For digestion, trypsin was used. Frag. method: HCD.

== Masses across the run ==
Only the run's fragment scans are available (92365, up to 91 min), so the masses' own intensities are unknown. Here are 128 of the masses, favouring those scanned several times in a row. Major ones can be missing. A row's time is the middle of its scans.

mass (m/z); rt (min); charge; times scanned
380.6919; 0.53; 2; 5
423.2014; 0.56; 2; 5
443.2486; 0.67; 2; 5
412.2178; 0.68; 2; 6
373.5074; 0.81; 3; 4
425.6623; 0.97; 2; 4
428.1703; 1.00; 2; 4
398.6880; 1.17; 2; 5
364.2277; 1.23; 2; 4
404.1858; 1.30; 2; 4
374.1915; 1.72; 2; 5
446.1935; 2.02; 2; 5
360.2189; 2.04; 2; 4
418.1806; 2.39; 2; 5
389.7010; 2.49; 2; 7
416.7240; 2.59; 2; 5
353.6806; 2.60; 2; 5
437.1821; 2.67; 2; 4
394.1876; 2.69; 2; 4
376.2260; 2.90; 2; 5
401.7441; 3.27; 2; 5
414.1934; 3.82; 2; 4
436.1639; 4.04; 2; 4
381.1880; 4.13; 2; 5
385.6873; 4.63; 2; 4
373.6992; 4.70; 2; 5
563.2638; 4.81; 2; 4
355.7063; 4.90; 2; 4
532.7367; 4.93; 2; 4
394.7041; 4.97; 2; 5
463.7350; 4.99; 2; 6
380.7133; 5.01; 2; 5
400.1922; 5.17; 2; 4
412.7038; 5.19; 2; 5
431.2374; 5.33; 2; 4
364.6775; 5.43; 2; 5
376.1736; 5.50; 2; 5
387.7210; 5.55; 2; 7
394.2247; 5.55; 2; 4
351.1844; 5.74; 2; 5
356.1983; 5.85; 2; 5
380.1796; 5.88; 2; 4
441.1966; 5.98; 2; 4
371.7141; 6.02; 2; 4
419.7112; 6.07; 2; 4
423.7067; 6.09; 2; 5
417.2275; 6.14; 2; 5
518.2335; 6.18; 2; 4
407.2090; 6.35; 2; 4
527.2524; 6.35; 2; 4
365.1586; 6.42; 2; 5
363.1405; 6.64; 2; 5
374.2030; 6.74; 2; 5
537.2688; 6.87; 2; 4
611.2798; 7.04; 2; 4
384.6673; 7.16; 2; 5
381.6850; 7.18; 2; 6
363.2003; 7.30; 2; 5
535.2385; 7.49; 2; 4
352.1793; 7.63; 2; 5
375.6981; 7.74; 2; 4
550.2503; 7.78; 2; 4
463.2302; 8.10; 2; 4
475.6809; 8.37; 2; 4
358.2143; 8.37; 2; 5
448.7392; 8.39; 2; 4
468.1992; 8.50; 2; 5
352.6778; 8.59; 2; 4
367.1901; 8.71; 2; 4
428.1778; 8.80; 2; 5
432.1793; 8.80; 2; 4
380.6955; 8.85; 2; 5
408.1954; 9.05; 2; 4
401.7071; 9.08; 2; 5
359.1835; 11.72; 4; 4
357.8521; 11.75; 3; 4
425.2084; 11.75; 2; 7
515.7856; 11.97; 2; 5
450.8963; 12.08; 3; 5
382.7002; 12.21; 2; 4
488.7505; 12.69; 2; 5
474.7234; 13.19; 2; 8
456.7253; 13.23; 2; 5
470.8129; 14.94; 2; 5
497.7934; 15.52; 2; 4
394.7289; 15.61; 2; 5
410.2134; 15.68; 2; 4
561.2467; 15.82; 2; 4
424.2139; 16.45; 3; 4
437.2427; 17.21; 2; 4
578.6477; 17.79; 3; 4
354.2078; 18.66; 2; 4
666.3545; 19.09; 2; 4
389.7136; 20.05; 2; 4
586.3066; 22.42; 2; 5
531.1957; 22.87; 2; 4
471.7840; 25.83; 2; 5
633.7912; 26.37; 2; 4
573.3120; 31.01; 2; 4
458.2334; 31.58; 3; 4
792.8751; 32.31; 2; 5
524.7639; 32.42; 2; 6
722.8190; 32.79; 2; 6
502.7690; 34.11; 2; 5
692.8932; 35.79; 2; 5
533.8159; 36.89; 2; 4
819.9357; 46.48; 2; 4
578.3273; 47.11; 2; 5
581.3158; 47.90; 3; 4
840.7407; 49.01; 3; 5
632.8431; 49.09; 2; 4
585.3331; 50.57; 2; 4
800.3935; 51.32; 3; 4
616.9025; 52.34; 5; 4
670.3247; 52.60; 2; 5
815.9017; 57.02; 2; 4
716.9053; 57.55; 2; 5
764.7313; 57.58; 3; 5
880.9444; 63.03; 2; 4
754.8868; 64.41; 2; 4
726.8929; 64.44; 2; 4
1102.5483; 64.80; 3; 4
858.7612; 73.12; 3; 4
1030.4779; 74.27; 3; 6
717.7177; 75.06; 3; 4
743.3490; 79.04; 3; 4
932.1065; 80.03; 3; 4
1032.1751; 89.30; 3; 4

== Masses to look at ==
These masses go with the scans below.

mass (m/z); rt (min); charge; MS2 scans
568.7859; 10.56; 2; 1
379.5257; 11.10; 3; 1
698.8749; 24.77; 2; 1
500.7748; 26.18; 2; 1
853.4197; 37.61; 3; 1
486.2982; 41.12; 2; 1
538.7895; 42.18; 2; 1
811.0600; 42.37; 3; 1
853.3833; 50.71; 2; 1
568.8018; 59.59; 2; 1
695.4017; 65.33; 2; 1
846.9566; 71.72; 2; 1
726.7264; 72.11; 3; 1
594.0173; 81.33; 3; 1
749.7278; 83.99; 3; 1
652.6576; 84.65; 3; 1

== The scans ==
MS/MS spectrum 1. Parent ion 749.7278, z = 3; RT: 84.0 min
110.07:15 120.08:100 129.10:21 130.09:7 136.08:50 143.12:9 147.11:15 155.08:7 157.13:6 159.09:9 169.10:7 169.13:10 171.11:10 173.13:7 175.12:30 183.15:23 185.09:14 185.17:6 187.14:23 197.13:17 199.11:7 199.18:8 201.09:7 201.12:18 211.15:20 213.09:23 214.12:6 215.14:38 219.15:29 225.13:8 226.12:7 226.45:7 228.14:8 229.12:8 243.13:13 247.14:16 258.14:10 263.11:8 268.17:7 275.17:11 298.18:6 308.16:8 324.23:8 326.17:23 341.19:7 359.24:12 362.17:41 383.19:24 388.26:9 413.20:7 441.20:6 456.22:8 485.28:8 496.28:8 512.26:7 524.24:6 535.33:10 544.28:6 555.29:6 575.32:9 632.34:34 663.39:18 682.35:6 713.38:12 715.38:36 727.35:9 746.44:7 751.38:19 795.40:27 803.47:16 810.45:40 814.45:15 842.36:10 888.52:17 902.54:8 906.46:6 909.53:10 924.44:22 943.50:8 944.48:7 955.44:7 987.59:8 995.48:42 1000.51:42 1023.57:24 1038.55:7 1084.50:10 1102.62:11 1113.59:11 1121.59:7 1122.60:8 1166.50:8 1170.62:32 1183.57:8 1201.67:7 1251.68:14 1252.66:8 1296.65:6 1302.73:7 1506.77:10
Rank 1: TLGNVIDPLDTIAEYGTDALR
Certainty: high, 90%
Fragment ions: 136.08 [immonium Y], 175.12 [y1], 187.14 [a2], 197.13 [b2-18], 215.14 [b2], 308.16 [y6-17^2], 326.17 [int IDP], 359.24 [y3], 441.20 [int DPLD], 485.28 [b5], 575.32 [y5], 632.34 [y6], 713.38 [b7], 795.40 [y7], 924.44 [y8], 995.48 [y9], 1038.55 [b10], 1121.59 [b11-18], 1122.60 [b11-18 M+1]

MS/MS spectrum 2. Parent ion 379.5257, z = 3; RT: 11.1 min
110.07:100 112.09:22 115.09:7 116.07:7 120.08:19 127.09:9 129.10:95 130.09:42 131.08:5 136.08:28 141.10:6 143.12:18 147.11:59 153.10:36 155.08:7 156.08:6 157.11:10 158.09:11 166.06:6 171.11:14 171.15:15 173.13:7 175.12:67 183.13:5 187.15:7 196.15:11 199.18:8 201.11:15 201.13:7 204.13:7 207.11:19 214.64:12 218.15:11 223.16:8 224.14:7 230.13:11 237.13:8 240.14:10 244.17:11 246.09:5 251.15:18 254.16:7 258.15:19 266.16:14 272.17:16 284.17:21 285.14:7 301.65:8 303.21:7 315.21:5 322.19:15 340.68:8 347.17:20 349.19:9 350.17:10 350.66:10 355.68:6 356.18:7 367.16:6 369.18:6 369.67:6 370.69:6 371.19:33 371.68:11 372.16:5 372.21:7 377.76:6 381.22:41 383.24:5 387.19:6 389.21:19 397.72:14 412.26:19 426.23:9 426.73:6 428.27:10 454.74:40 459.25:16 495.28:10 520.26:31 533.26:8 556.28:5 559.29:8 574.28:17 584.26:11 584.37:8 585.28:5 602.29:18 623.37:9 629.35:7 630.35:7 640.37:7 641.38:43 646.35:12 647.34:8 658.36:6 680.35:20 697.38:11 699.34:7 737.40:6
Rank 1: PMGGPPGDRPR
Certainty: very high, 99%
Fragment ions: 112.09 [immonium R-17], 157.11 [y1-18], 158.09 [y1-17], 175.12 [y1], 201.11 [a2], 214.64 [y3^2], 254.16 [y2-18], 272.17 [y2], 340.68 [y6-17^2], 349.19 [y6^2], 389.21 [y7-17^2], 397.72 [y7^2], 426.23 [y8^2], 428.27 [y3], 454.74 [y9^2], 520.26 [y10^2], 680.35 [y6-17], 697.38 [y6]

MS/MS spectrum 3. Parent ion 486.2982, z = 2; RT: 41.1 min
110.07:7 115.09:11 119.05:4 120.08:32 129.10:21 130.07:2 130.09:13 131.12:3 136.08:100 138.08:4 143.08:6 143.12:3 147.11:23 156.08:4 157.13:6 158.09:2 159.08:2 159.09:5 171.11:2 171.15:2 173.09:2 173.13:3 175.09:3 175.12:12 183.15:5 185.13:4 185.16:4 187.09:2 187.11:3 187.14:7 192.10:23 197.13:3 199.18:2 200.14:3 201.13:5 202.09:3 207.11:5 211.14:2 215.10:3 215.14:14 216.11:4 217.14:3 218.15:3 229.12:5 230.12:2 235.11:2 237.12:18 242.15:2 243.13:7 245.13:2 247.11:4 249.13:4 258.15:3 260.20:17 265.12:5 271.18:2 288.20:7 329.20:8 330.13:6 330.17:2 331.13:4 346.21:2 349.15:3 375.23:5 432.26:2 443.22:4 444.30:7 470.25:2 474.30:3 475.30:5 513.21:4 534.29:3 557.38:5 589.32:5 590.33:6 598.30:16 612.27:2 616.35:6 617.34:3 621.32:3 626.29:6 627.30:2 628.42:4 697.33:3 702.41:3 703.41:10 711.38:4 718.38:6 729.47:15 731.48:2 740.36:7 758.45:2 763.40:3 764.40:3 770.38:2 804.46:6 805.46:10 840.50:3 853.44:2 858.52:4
Rank 1: LETAIGVLR
Certainty: high, 90%
Fragment ions: 158.09 [y1-17], 175.12 [y1], 215.14 [a2], 243.13 [b2], 271.18 [y2-17], 288.20 [y2], 444.30 [y4], 557.38 [y5], 628.42 [y6], 729.47 [y7], 840.50 [y8-18], 858.52 [y8]

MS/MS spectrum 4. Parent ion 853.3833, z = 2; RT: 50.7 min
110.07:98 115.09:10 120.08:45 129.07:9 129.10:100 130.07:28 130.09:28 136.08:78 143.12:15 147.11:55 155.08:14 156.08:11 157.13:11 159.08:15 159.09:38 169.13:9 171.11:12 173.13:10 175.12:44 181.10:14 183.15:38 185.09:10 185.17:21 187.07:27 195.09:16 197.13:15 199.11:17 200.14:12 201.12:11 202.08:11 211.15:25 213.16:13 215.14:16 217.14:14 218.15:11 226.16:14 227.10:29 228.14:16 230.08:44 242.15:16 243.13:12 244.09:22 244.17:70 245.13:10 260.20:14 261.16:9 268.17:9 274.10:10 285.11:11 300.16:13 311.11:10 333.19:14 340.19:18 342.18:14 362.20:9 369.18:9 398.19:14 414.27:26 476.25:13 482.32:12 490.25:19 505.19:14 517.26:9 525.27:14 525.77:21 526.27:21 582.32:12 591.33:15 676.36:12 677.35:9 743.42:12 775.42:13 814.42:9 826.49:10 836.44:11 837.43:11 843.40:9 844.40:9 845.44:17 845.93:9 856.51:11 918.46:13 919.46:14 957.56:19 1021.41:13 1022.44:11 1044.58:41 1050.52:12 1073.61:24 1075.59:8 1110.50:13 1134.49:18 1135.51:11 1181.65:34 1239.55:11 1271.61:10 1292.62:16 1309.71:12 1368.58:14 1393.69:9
Rank 1: DALNSALDEEMSADPK
Certainty: high, 90%
Fragment ions: 129.10 [y1-18], 130.09 [y1-17], 147.11 [y1], 159.08 [a2], 187.07 [b2], 226.16 [y2-18], 244.17 [y2], 300.16 [b3], 517.26 [y5], 1134.49 [y10]

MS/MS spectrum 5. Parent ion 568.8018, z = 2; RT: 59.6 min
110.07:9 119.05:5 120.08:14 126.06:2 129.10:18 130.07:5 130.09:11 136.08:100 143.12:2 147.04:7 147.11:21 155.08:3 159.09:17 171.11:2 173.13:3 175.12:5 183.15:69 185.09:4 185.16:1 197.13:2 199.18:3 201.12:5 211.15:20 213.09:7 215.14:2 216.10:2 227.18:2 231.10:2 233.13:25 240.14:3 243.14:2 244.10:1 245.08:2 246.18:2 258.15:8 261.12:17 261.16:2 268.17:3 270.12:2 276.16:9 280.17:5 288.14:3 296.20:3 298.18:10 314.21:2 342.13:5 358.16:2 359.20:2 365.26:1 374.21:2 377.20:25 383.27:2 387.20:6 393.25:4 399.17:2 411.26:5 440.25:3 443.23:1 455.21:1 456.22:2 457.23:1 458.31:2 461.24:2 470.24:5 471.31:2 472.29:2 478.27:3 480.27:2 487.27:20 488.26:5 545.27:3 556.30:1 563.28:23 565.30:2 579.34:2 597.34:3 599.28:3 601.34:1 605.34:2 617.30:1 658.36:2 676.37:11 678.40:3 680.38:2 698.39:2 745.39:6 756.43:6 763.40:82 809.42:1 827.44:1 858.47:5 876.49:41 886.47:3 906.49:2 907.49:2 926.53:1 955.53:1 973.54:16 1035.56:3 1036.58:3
Rank 1: YPISLWTEK
Certainty: very high, 99%
Fragment ions: 129.10 [y1-18], 130.09 [y1-17], 136.08 [immonium Y], 147.11 [y1], 159.09 [immonium W], 173.13 [int IS-28], 183.15 [int PI-28], 201.12 [int IS], 211.15 [int PI], 213.09 [int TE-18], 231.10 [int TE], 233.13 [a2], 258.15 [y2-18], 261.12 [b2], 270.12 [int WT-18], 276.16 [y2], 280.17 [int PIS-18], 288.14 [int WT], 296.20 [int ISL-18], 298.18 [int PIS], 314.21 [int ISL], 374.21 [b3], 377.20 [y3], 387.20 [int SLW], 411.26 [int PISL], 443.23 [b4-18], 461.24 [b4], 478.27 [y8-18^2], 487.27 [y8^2], 545.27 [y4-18], 563.28 [y4], 597.34 [int PISLW], 658.36 [y5-18], 676.37 [y5], 698.39 [int PISLWT], 745.39 [y6-18], 763.40 [y6], 858.47 [y7-18], 876.49 [y7], 955.53 [y8-18], 973.54 [y8]

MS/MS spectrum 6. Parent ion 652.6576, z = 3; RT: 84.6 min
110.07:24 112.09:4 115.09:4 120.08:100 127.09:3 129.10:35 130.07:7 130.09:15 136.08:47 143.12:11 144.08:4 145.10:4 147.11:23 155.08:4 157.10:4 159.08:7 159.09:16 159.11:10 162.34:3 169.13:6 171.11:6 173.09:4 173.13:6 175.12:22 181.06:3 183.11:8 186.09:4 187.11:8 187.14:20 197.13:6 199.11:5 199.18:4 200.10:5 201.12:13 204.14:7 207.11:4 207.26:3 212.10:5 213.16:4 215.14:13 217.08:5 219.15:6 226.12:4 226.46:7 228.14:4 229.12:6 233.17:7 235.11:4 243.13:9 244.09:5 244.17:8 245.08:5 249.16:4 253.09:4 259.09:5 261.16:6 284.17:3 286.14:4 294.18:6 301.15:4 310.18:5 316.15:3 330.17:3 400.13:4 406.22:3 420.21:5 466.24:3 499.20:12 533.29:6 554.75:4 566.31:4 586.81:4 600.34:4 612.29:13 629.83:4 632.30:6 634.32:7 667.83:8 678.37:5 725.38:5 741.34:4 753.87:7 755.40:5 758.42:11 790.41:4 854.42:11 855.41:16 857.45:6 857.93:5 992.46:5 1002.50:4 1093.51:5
Rank 1: no reliable match

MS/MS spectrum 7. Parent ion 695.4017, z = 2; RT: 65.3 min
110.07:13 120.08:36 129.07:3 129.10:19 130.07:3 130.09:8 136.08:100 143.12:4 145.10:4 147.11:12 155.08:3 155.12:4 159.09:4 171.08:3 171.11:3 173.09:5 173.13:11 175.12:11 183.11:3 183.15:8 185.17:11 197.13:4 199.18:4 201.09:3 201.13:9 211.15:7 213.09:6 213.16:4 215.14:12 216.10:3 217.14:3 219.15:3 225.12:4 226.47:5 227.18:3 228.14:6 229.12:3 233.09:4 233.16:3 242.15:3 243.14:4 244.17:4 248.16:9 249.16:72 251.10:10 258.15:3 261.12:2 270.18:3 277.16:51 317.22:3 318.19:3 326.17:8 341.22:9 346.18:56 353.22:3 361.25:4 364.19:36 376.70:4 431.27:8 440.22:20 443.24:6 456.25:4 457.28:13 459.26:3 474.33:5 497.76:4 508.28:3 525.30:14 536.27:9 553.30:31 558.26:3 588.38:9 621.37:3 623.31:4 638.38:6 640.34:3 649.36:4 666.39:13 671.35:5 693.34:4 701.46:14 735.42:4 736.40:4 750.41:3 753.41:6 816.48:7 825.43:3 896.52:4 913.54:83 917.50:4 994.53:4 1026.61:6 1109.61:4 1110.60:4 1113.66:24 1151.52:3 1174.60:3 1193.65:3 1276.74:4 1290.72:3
Rank 1: IYSLPDLNLITK
Certainty: very high, 99%
Fragment ions: 129.10 [y1-18], 130.09 [y1-17], 136.08 [immonium Y], 147.11 [y1], 173.13 [int SL-28], 183.11 [int SL-18], 183.15 [int LP-28], 197.13 [int IT-18], 199.18 [int LI-28], 201.13 [int SL], 211.15 [int LP], 213.09 [int PD], 215.14 [int IT], 227.18 [int LI], 228.14 [int LN], 229.12 [int DL], 233.09 [int YS-18], 248.16 [y2], 249.16 [a2], 251.10 [int YS], 277.16 [b2], 326.17 [int LPD], 341.22 [int LNL], 346.18 [b3-18], 361.25 [y3], 364.19 [b3], 440.22 [int PDLN], 456.25 [int DLNL], 457.28 [y8^2], 459.26 [b4-18], 474.33 [y4], 553.30 [int PDLNL], 588.38 [y5], 666.39 [int PDLNLI], 671.35 [b6-18], 701.46 [y6], 816.48 [y7], 896.52 [y8-17], 913.54 [y8], 1026.61 [y9], 1113.66 [y10], 1276.74 [y11]

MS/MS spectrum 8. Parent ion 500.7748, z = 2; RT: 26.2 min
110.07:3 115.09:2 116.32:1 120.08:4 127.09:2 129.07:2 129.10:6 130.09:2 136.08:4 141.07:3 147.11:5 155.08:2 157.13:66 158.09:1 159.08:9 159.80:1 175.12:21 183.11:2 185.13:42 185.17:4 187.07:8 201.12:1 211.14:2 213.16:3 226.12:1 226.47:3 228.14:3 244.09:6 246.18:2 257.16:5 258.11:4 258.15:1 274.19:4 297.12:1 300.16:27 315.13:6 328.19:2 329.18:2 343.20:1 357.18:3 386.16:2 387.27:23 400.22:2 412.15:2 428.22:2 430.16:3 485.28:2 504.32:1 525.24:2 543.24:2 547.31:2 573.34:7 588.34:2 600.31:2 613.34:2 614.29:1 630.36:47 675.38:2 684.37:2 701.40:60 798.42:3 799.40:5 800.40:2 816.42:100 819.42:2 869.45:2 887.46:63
Rank 1: IADAGADIVR
Certainty: very high, 99%
Fragment ions: 129.07 [int AG], 157.13 [a2], 158.09 [y1-17], 159.08 [int AD-28], 175.12 [y1], 185.13 [b2], 185.17 [int IV-28], 187.07 [int AD], 213.16 [int IV], 244.09 [int DAG], 257.16 [y2-17], 258.11 [int ADA], 274.19 [y2], 300.16 [b3], 315.13 [int ADAG], 328.19 [int DIV], 357.18 [int GADI], 387.27 [y3], 428.22 [b5], 485.28 [y4-17], 573.34 [y5], 613.34 [y6-17], 630.36 [y6], 684.37 [y7-17], 701.40 [y7], 798.42 [y8-18], 799.40 [y8-17], 816.42 [y8], 869.45 [y9-18], 887.46 [y9]

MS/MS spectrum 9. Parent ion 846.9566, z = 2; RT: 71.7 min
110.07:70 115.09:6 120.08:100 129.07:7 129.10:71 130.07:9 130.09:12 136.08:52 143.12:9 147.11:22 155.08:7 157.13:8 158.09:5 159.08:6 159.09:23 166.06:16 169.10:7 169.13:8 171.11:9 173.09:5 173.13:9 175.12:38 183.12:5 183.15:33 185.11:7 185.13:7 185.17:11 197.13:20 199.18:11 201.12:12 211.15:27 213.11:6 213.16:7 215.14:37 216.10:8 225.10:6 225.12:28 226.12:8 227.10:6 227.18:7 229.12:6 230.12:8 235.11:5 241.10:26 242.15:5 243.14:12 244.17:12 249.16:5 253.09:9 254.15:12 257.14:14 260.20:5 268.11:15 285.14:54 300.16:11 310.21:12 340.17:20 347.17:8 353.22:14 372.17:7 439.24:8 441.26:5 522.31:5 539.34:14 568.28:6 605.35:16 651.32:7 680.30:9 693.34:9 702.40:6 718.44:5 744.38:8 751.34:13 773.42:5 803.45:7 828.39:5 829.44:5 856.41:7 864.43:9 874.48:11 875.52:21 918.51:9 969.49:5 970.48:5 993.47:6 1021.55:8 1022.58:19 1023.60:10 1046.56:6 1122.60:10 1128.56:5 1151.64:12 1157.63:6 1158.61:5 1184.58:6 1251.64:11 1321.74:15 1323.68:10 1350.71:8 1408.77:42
Rank 1: FHSGLEFPLVMFIR
Certainty: high, 90%
Fragment ions: 110.07 [immonium H], 120.08 [immonium F], 158.09 [y1-17], 175.12 [y1], 257.14 [a2], 285.14 [b2], 300.16 [int GLE], 310.21 [int PLV], 372.17 [b3], 441.26 [int PLVM], 773.42 [y13^2], 875.52 [y7], 1022.58 [y8], 1151.64 [y9], 1321.74 [y11], 1408.77 [y12]

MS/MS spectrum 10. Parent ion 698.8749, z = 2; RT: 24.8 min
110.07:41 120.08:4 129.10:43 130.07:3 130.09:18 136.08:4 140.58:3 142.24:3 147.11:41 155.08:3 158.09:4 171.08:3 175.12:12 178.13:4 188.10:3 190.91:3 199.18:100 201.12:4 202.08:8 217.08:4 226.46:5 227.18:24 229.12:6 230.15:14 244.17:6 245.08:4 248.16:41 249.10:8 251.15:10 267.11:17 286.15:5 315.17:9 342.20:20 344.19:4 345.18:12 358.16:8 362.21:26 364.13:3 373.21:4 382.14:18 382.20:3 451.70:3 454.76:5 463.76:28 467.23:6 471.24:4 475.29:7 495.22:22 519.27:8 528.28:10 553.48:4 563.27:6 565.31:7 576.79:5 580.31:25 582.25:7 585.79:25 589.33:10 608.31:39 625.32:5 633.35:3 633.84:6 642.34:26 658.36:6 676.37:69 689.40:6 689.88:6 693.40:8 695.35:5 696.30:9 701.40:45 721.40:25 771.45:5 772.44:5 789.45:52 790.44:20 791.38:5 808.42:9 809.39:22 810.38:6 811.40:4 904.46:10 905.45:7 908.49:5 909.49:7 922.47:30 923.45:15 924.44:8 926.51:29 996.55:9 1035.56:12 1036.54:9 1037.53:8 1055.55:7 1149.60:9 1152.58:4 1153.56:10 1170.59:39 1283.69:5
Rank 1: IIDEHLSNINTK
Certainty: moderate, 75%
Fragment ions: 110.07 [immonium H], 129.10 [y1-18], 130.09 [y1-17], 147.11 [y1], 199.18 [a2], 201.12 [int LS], 202.08 [int SN], 227.18 [b2], 229.12 [int ID], 230.15 [y2-18], 248.16 [y2], 249.10 [int EH-18], 251.15 [int HL], 267.11 [int EH], 315.17 [int LSN], 342.20 [b3], 344.19 [y3-18], 345.18 [y3-17], 358.16 [int IDE], 362.21 [y3], 364.13 [int DEH-18], 382.14 [int DEH], 454.76 [y8-18^2], 463.76 [y8^2], 467.23 [int EHLS], 471.24 [b4], 475.29 [y4], 495.22 [int IDEH], 519.27 [y9-18^2], 528.28 [y9^2], 576.79 [y10-18^2], 580.31 [a5], 585.79 [y10^2], 589.33 [y5], 608.31 [b5], 642.34 [y11^2], 658.36 [y6-18], 676.37 [y6], 689.88 [parent-18^2], 693.40 [a6], 721.40 [b6], 789.45 [y7], 808.42 [b7], 904.46 [b8-18], 905.45 [b8-17], 909.49 [y8-17], 922.47 [b8], 926.51 [y8], 1035.56 [b9], 1055.55 [y9], 1149.60 [b10], 1152.58 [y10-18], 1153.56 [y10-17], 1170.59 [y10]

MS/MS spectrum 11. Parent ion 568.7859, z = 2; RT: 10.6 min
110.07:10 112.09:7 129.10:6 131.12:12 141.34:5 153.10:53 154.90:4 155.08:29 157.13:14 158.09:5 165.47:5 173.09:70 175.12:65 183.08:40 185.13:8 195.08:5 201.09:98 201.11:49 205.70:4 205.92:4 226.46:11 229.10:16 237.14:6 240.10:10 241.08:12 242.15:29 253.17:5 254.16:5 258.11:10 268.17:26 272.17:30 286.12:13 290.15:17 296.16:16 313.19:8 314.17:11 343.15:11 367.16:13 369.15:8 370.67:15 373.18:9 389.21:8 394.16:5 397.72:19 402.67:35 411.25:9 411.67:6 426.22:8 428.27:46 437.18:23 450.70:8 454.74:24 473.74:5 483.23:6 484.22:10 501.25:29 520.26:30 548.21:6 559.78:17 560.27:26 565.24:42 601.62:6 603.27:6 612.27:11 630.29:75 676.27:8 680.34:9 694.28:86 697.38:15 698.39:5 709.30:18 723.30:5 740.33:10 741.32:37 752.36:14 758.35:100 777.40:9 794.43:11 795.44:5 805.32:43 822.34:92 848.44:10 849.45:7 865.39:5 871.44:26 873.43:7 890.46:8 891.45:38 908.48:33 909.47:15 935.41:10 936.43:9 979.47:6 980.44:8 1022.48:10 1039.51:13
Same neutral mass as scan 2, in a different charge state. Shared peaks include that scan's y1, y2, y3, y6, y7^2, y8^2, y9^2 and y10^2.
Rank 1: PMGGPPGDRPR
Certainty: very high, 99%
Fragment ions: 112.09 [immonium R-17], 158.09 [y1-17], 175.12 [y1], 201.11 [a2], 229.10 [b2], 254.16 [y2-18], 272.17 [y2], 286.12 [b3], 343.15 [b4], 367.16 [int PPGD], 389.21 [y7-17^2], 397.72 [y7^2], 411.25 [y3-17], 426.22 [y8^2], 428.27 [y3], 454.74 [y9^2], 520.26 [y10^2], 559.78 [parent-18^2], 560.27 [parent-17^2], 680.34 [y6-17], 697.38 [y6], 709.30 [b8], 777.40 [y7-17], 794.43 [y7], 865.39 [b9], 890.46 [y9-18], 891.45 [y9-17], 908.48 [y9], 1022.48 [y10-17], 1039.51 [y10]

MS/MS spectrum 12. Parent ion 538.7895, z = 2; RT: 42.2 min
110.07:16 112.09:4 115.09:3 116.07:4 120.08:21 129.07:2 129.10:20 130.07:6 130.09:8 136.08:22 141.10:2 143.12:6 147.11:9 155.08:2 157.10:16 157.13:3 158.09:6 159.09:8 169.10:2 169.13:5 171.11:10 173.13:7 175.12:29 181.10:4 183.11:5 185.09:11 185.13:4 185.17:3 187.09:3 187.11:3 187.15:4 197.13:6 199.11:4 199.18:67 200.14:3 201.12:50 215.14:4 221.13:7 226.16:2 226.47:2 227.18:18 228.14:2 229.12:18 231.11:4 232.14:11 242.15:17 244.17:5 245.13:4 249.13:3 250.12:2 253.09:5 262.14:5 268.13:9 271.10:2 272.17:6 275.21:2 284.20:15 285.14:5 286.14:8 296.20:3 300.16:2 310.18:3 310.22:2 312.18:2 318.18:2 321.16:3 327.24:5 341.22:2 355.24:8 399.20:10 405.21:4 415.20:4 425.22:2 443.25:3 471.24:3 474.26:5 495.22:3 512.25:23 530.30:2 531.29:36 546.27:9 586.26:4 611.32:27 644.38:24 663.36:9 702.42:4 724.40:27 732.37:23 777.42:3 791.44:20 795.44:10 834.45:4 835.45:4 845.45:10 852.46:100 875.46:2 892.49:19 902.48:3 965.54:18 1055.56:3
Rank 1: SPTFLGLEGR
Certainty: very high, 99%
Fragment ions: 112.09 [immonium R-17], 120.08 [immonium F], 157.10 [a2], 158.09 [y1-17], 175.12 [y1], 185.09 [b2], 232.14 [y2], 268.13 [b3-18], 284.20 [int LGL], 286.14 [b3], 318.18 [int FLG], 415.20 [b4-18], 474.26 [y4], 531.29 [y5], 644.38 [y6], 791.44 [y7], 875.46 [y8-17], 892.49 [y8]

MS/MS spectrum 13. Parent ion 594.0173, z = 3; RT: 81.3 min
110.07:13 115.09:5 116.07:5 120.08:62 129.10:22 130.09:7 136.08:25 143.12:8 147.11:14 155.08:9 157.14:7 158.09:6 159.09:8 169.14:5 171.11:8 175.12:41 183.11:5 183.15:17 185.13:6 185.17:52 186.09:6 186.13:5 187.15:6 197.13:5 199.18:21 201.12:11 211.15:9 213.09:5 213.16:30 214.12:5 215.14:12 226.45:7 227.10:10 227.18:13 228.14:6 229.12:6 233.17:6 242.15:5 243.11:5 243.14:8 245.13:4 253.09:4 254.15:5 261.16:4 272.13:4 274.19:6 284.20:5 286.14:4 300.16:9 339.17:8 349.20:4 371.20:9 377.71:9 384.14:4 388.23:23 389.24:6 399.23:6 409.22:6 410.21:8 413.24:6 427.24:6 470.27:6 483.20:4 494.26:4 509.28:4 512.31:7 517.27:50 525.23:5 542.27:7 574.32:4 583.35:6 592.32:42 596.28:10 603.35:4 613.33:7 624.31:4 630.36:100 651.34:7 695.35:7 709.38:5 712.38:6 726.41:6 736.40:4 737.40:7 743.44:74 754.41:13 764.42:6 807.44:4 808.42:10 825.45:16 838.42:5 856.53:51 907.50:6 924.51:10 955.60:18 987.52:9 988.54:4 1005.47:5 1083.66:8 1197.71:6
Rank 1: LVADLANGAVLLLENVR
Certainty: very high, 99%
Fragment ions: 143.12 [int VA-28], 157.14 [int LA-28], 158.09 [y1-17], 171.11 [int VA], 175.12 [y1], 185.13 [int LA], 185.17 [a2], 186.09 [int AN], 186.13 [int NV-28], 199.18 [int LL-28], 201.12 [int DL-28], 213.16 [b2], 214.12 [int NV], 215.14 [int LE-28], 227.18 [int LL], 228.14 [int GAV], 229.12 [int DL], 243.11 [int ANG], 243.14 [int LE], 274.19 [y2], 284.20 [b3], 286.14 [int VAD], 300.16 [int ADL], 371.20 [y3-17], 388.23 [y3], 399.23 [b4], 512.31 [b5], 517.27 [y4], 583.35 [b6], 613.33 [y5-17], 630.36 [y5], 726.41 [y6-17], 736.40 [b8-18], 737.40 [b8-17], 743.44 [y6], 754.41 [b8], 807.44 [b9-18], 808.42 [b9-17], 825.45 [b9], 856.53 [y7], 907.50 [b10-17], 924.51 [b10], 955.60 [y8], 1083.66 [y10], 1197.71 [y11]

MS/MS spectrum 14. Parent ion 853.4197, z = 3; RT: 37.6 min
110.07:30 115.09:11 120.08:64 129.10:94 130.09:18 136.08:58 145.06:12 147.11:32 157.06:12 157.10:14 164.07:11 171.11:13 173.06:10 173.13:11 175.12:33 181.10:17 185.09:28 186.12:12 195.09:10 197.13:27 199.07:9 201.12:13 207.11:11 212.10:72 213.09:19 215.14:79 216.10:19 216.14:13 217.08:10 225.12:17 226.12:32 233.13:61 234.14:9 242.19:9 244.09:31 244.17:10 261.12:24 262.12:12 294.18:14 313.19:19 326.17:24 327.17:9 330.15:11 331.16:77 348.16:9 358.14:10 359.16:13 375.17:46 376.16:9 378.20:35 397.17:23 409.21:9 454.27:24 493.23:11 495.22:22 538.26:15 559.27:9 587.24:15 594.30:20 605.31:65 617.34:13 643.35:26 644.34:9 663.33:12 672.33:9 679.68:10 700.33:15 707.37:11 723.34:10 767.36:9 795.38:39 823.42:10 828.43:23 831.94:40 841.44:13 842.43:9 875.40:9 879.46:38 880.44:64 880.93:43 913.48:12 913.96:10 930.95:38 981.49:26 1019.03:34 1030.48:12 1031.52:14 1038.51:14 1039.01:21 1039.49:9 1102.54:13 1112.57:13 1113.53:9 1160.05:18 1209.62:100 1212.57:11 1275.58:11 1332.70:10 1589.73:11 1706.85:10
Rank 1: SSSPYPNYPDLKPPSSPTPSKPQS
Certainty: high, 90%
Fragment ions: 136.08 [immonium Y], 157.06 [b2-18], 216.10 [y2-18], 217.08 [y2-17], 244.09 [b3-18], 313.19 [int PSK], 326.17 [int PDL], 330.15 [int SPY-18], 331.16 [y3], 348.16 [int SPY], 359.16 [b4], 375.17 [int YPN], 454.27 [int PDLK], 605.31 [y12^2], 643.35 [y6], 823.42 [y8-18], 831.94 [y16^2], 841.44 [y8], 913.48 [y17^2], 1019.03 [y19^2], 1112.57 [y11], 1209.62 [y12]

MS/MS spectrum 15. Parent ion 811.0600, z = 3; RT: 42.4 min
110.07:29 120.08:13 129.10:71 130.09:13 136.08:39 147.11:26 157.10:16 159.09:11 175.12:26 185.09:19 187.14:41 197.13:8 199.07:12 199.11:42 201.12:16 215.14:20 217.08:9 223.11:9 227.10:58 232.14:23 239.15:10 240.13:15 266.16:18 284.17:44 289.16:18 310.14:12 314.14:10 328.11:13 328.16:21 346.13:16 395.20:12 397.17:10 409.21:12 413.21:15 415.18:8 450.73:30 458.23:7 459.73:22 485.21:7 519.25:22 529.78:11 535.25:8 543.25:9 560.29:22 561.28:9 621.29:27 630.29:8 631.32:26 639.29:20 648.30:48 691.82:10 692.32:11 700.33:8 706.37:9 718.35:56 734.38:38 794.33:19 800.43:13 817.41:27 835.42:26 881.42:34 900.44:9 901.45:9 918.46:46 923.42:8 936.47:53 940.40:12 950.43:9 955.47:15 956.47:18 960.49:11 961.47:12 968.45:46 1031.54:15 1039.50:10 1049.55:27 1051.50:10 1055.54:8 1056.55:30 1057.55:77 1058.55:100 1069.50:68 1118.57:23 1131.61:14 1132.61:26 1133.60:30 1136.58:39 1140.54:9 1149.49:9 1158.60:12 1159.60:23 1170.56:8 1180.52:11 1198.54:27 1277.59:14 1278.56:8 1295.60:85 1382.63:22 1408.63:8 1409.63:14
Rank 1: KAEEYLTTLSPETSYSAFEHK
Certainty: very high, 99%
Fragment ions: 110.07 [immonium H], 120.08 [immonium F], 129.10 [y1-18], 130.09 [y1-17], 136.08 [immonium Y], 147.11 [y1], 157.10 [int SP-28], 185.09 [int SP], 187.14 [int LT-28], 197.13 [int LT-18], 199.11 [int PE-28], 201.12 [int LS], 215.14 [int LT], 227.10 [int PE], 266.16 [y2-18], 284.17 [y2], 314.14 [int SPE], 395.20 [y3-18], 409.21 [b7-18^2], 413.21 [y3], 415.18 [int SPET], 458.23 [b4], 459.73 [b8-18^2], 485.21 [int AFEH], 535.25 [y9^2], 560.29 [y4], 621.29 [b5], 631.32 [y5], 639.29 [y11-18^2], 648.30 [y11^2], 691.82 [y12^2], 692.32 [y12^2 M+1], 706.37 [a6], 718.35 [y6], 734.38 [b6], 817.41 [b7-18], 835.42 [b7], 881.42 [y7], 918.46 [b8-18], 936.47 [b8], 950.43 [y8-18], 968.45 [y8], 1031.54 [b9-18], 1049.55 [b9], 1051.50 [y9-18], 1069.50 [y9], 1118.57 [b10-18], 1136.58 [b10], 1180.52 [y10-18], 1198.54 [y10], 1277.59 [y11-18], 1278.56 [y11-17], 1295.60 [y11], 1382.63 [y12]

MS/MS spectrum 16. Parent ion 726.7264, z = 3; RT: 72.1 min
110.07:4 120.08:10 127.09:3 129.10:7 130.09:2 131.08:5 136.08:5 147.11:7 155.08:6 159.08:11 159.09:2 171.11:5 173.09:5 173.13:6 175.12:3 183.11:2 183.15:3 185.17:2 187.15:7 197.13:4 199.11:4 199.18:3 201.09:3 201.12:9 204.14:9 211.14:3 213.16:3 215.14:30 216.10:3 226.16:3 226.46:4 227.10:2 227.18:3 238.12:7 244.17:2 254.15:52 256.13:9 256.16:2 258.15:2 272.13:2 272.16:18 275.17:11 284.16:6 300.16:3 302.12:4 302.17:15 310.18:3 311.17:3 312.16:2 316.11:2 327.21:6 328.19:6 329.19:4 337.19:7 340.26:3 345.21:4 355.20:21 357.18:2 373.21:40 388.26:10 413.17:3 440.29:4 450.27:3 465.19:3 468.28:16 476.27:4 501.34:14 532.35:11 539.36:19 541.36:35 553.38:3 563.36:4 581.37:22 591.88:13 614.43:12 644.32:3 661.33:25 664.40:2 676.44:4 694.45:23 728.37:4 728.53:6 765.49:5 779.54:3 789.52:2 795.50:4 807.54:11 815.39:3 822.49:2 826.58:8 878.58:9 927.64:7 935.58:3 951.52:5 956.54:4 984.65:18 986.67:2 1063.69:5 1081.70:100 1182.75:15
Rank 1: AEDASLDLVILSPEADPPVVK
Certainty: high, 85%
Fragment ions: 129.10 [y1-18], 130.09 [y1-17], 147.11 [y1], 173.09 [a2], 173.13 [y3^2], 201.09 [b2], 316.11 [b3], 476.27 [y9^2], 539.36 [y5], 815.39 [b8], 951.52 [y9]

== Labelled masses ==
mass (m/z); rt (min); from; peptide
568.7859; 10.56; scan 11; PMGGPPGDRPR
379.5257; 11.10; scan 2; PMGGPPGDRPR
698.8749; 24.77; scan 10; IIDEHLSNINTK (uncertain)
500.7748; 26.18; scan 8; IADAGADIVR
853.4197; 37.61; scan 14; SSSPYPNYPDLKPPSSPTPSKPQS
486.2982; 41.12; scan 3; LETAIGVLR
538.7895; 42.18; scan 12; SPTFLGLEGR
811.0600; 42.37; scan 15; KAEEYLTTLSPETSYSAFEHK
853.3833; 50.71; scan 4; DALNSALDEEMSADPK
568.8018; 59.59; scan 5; YPISLWTEK
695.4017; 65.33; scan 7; IYSLPDLNLITK
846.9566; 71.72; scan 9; FHSGLEFPLVMFIR
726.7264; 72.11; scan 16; AEDASLDLVILSPEADPPVVK
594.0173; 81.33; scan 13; LVADLANGAVLLLENVR
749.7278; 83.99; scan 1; TLGNVIDPLDTIAEYGTDALR
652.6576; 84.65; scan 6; no label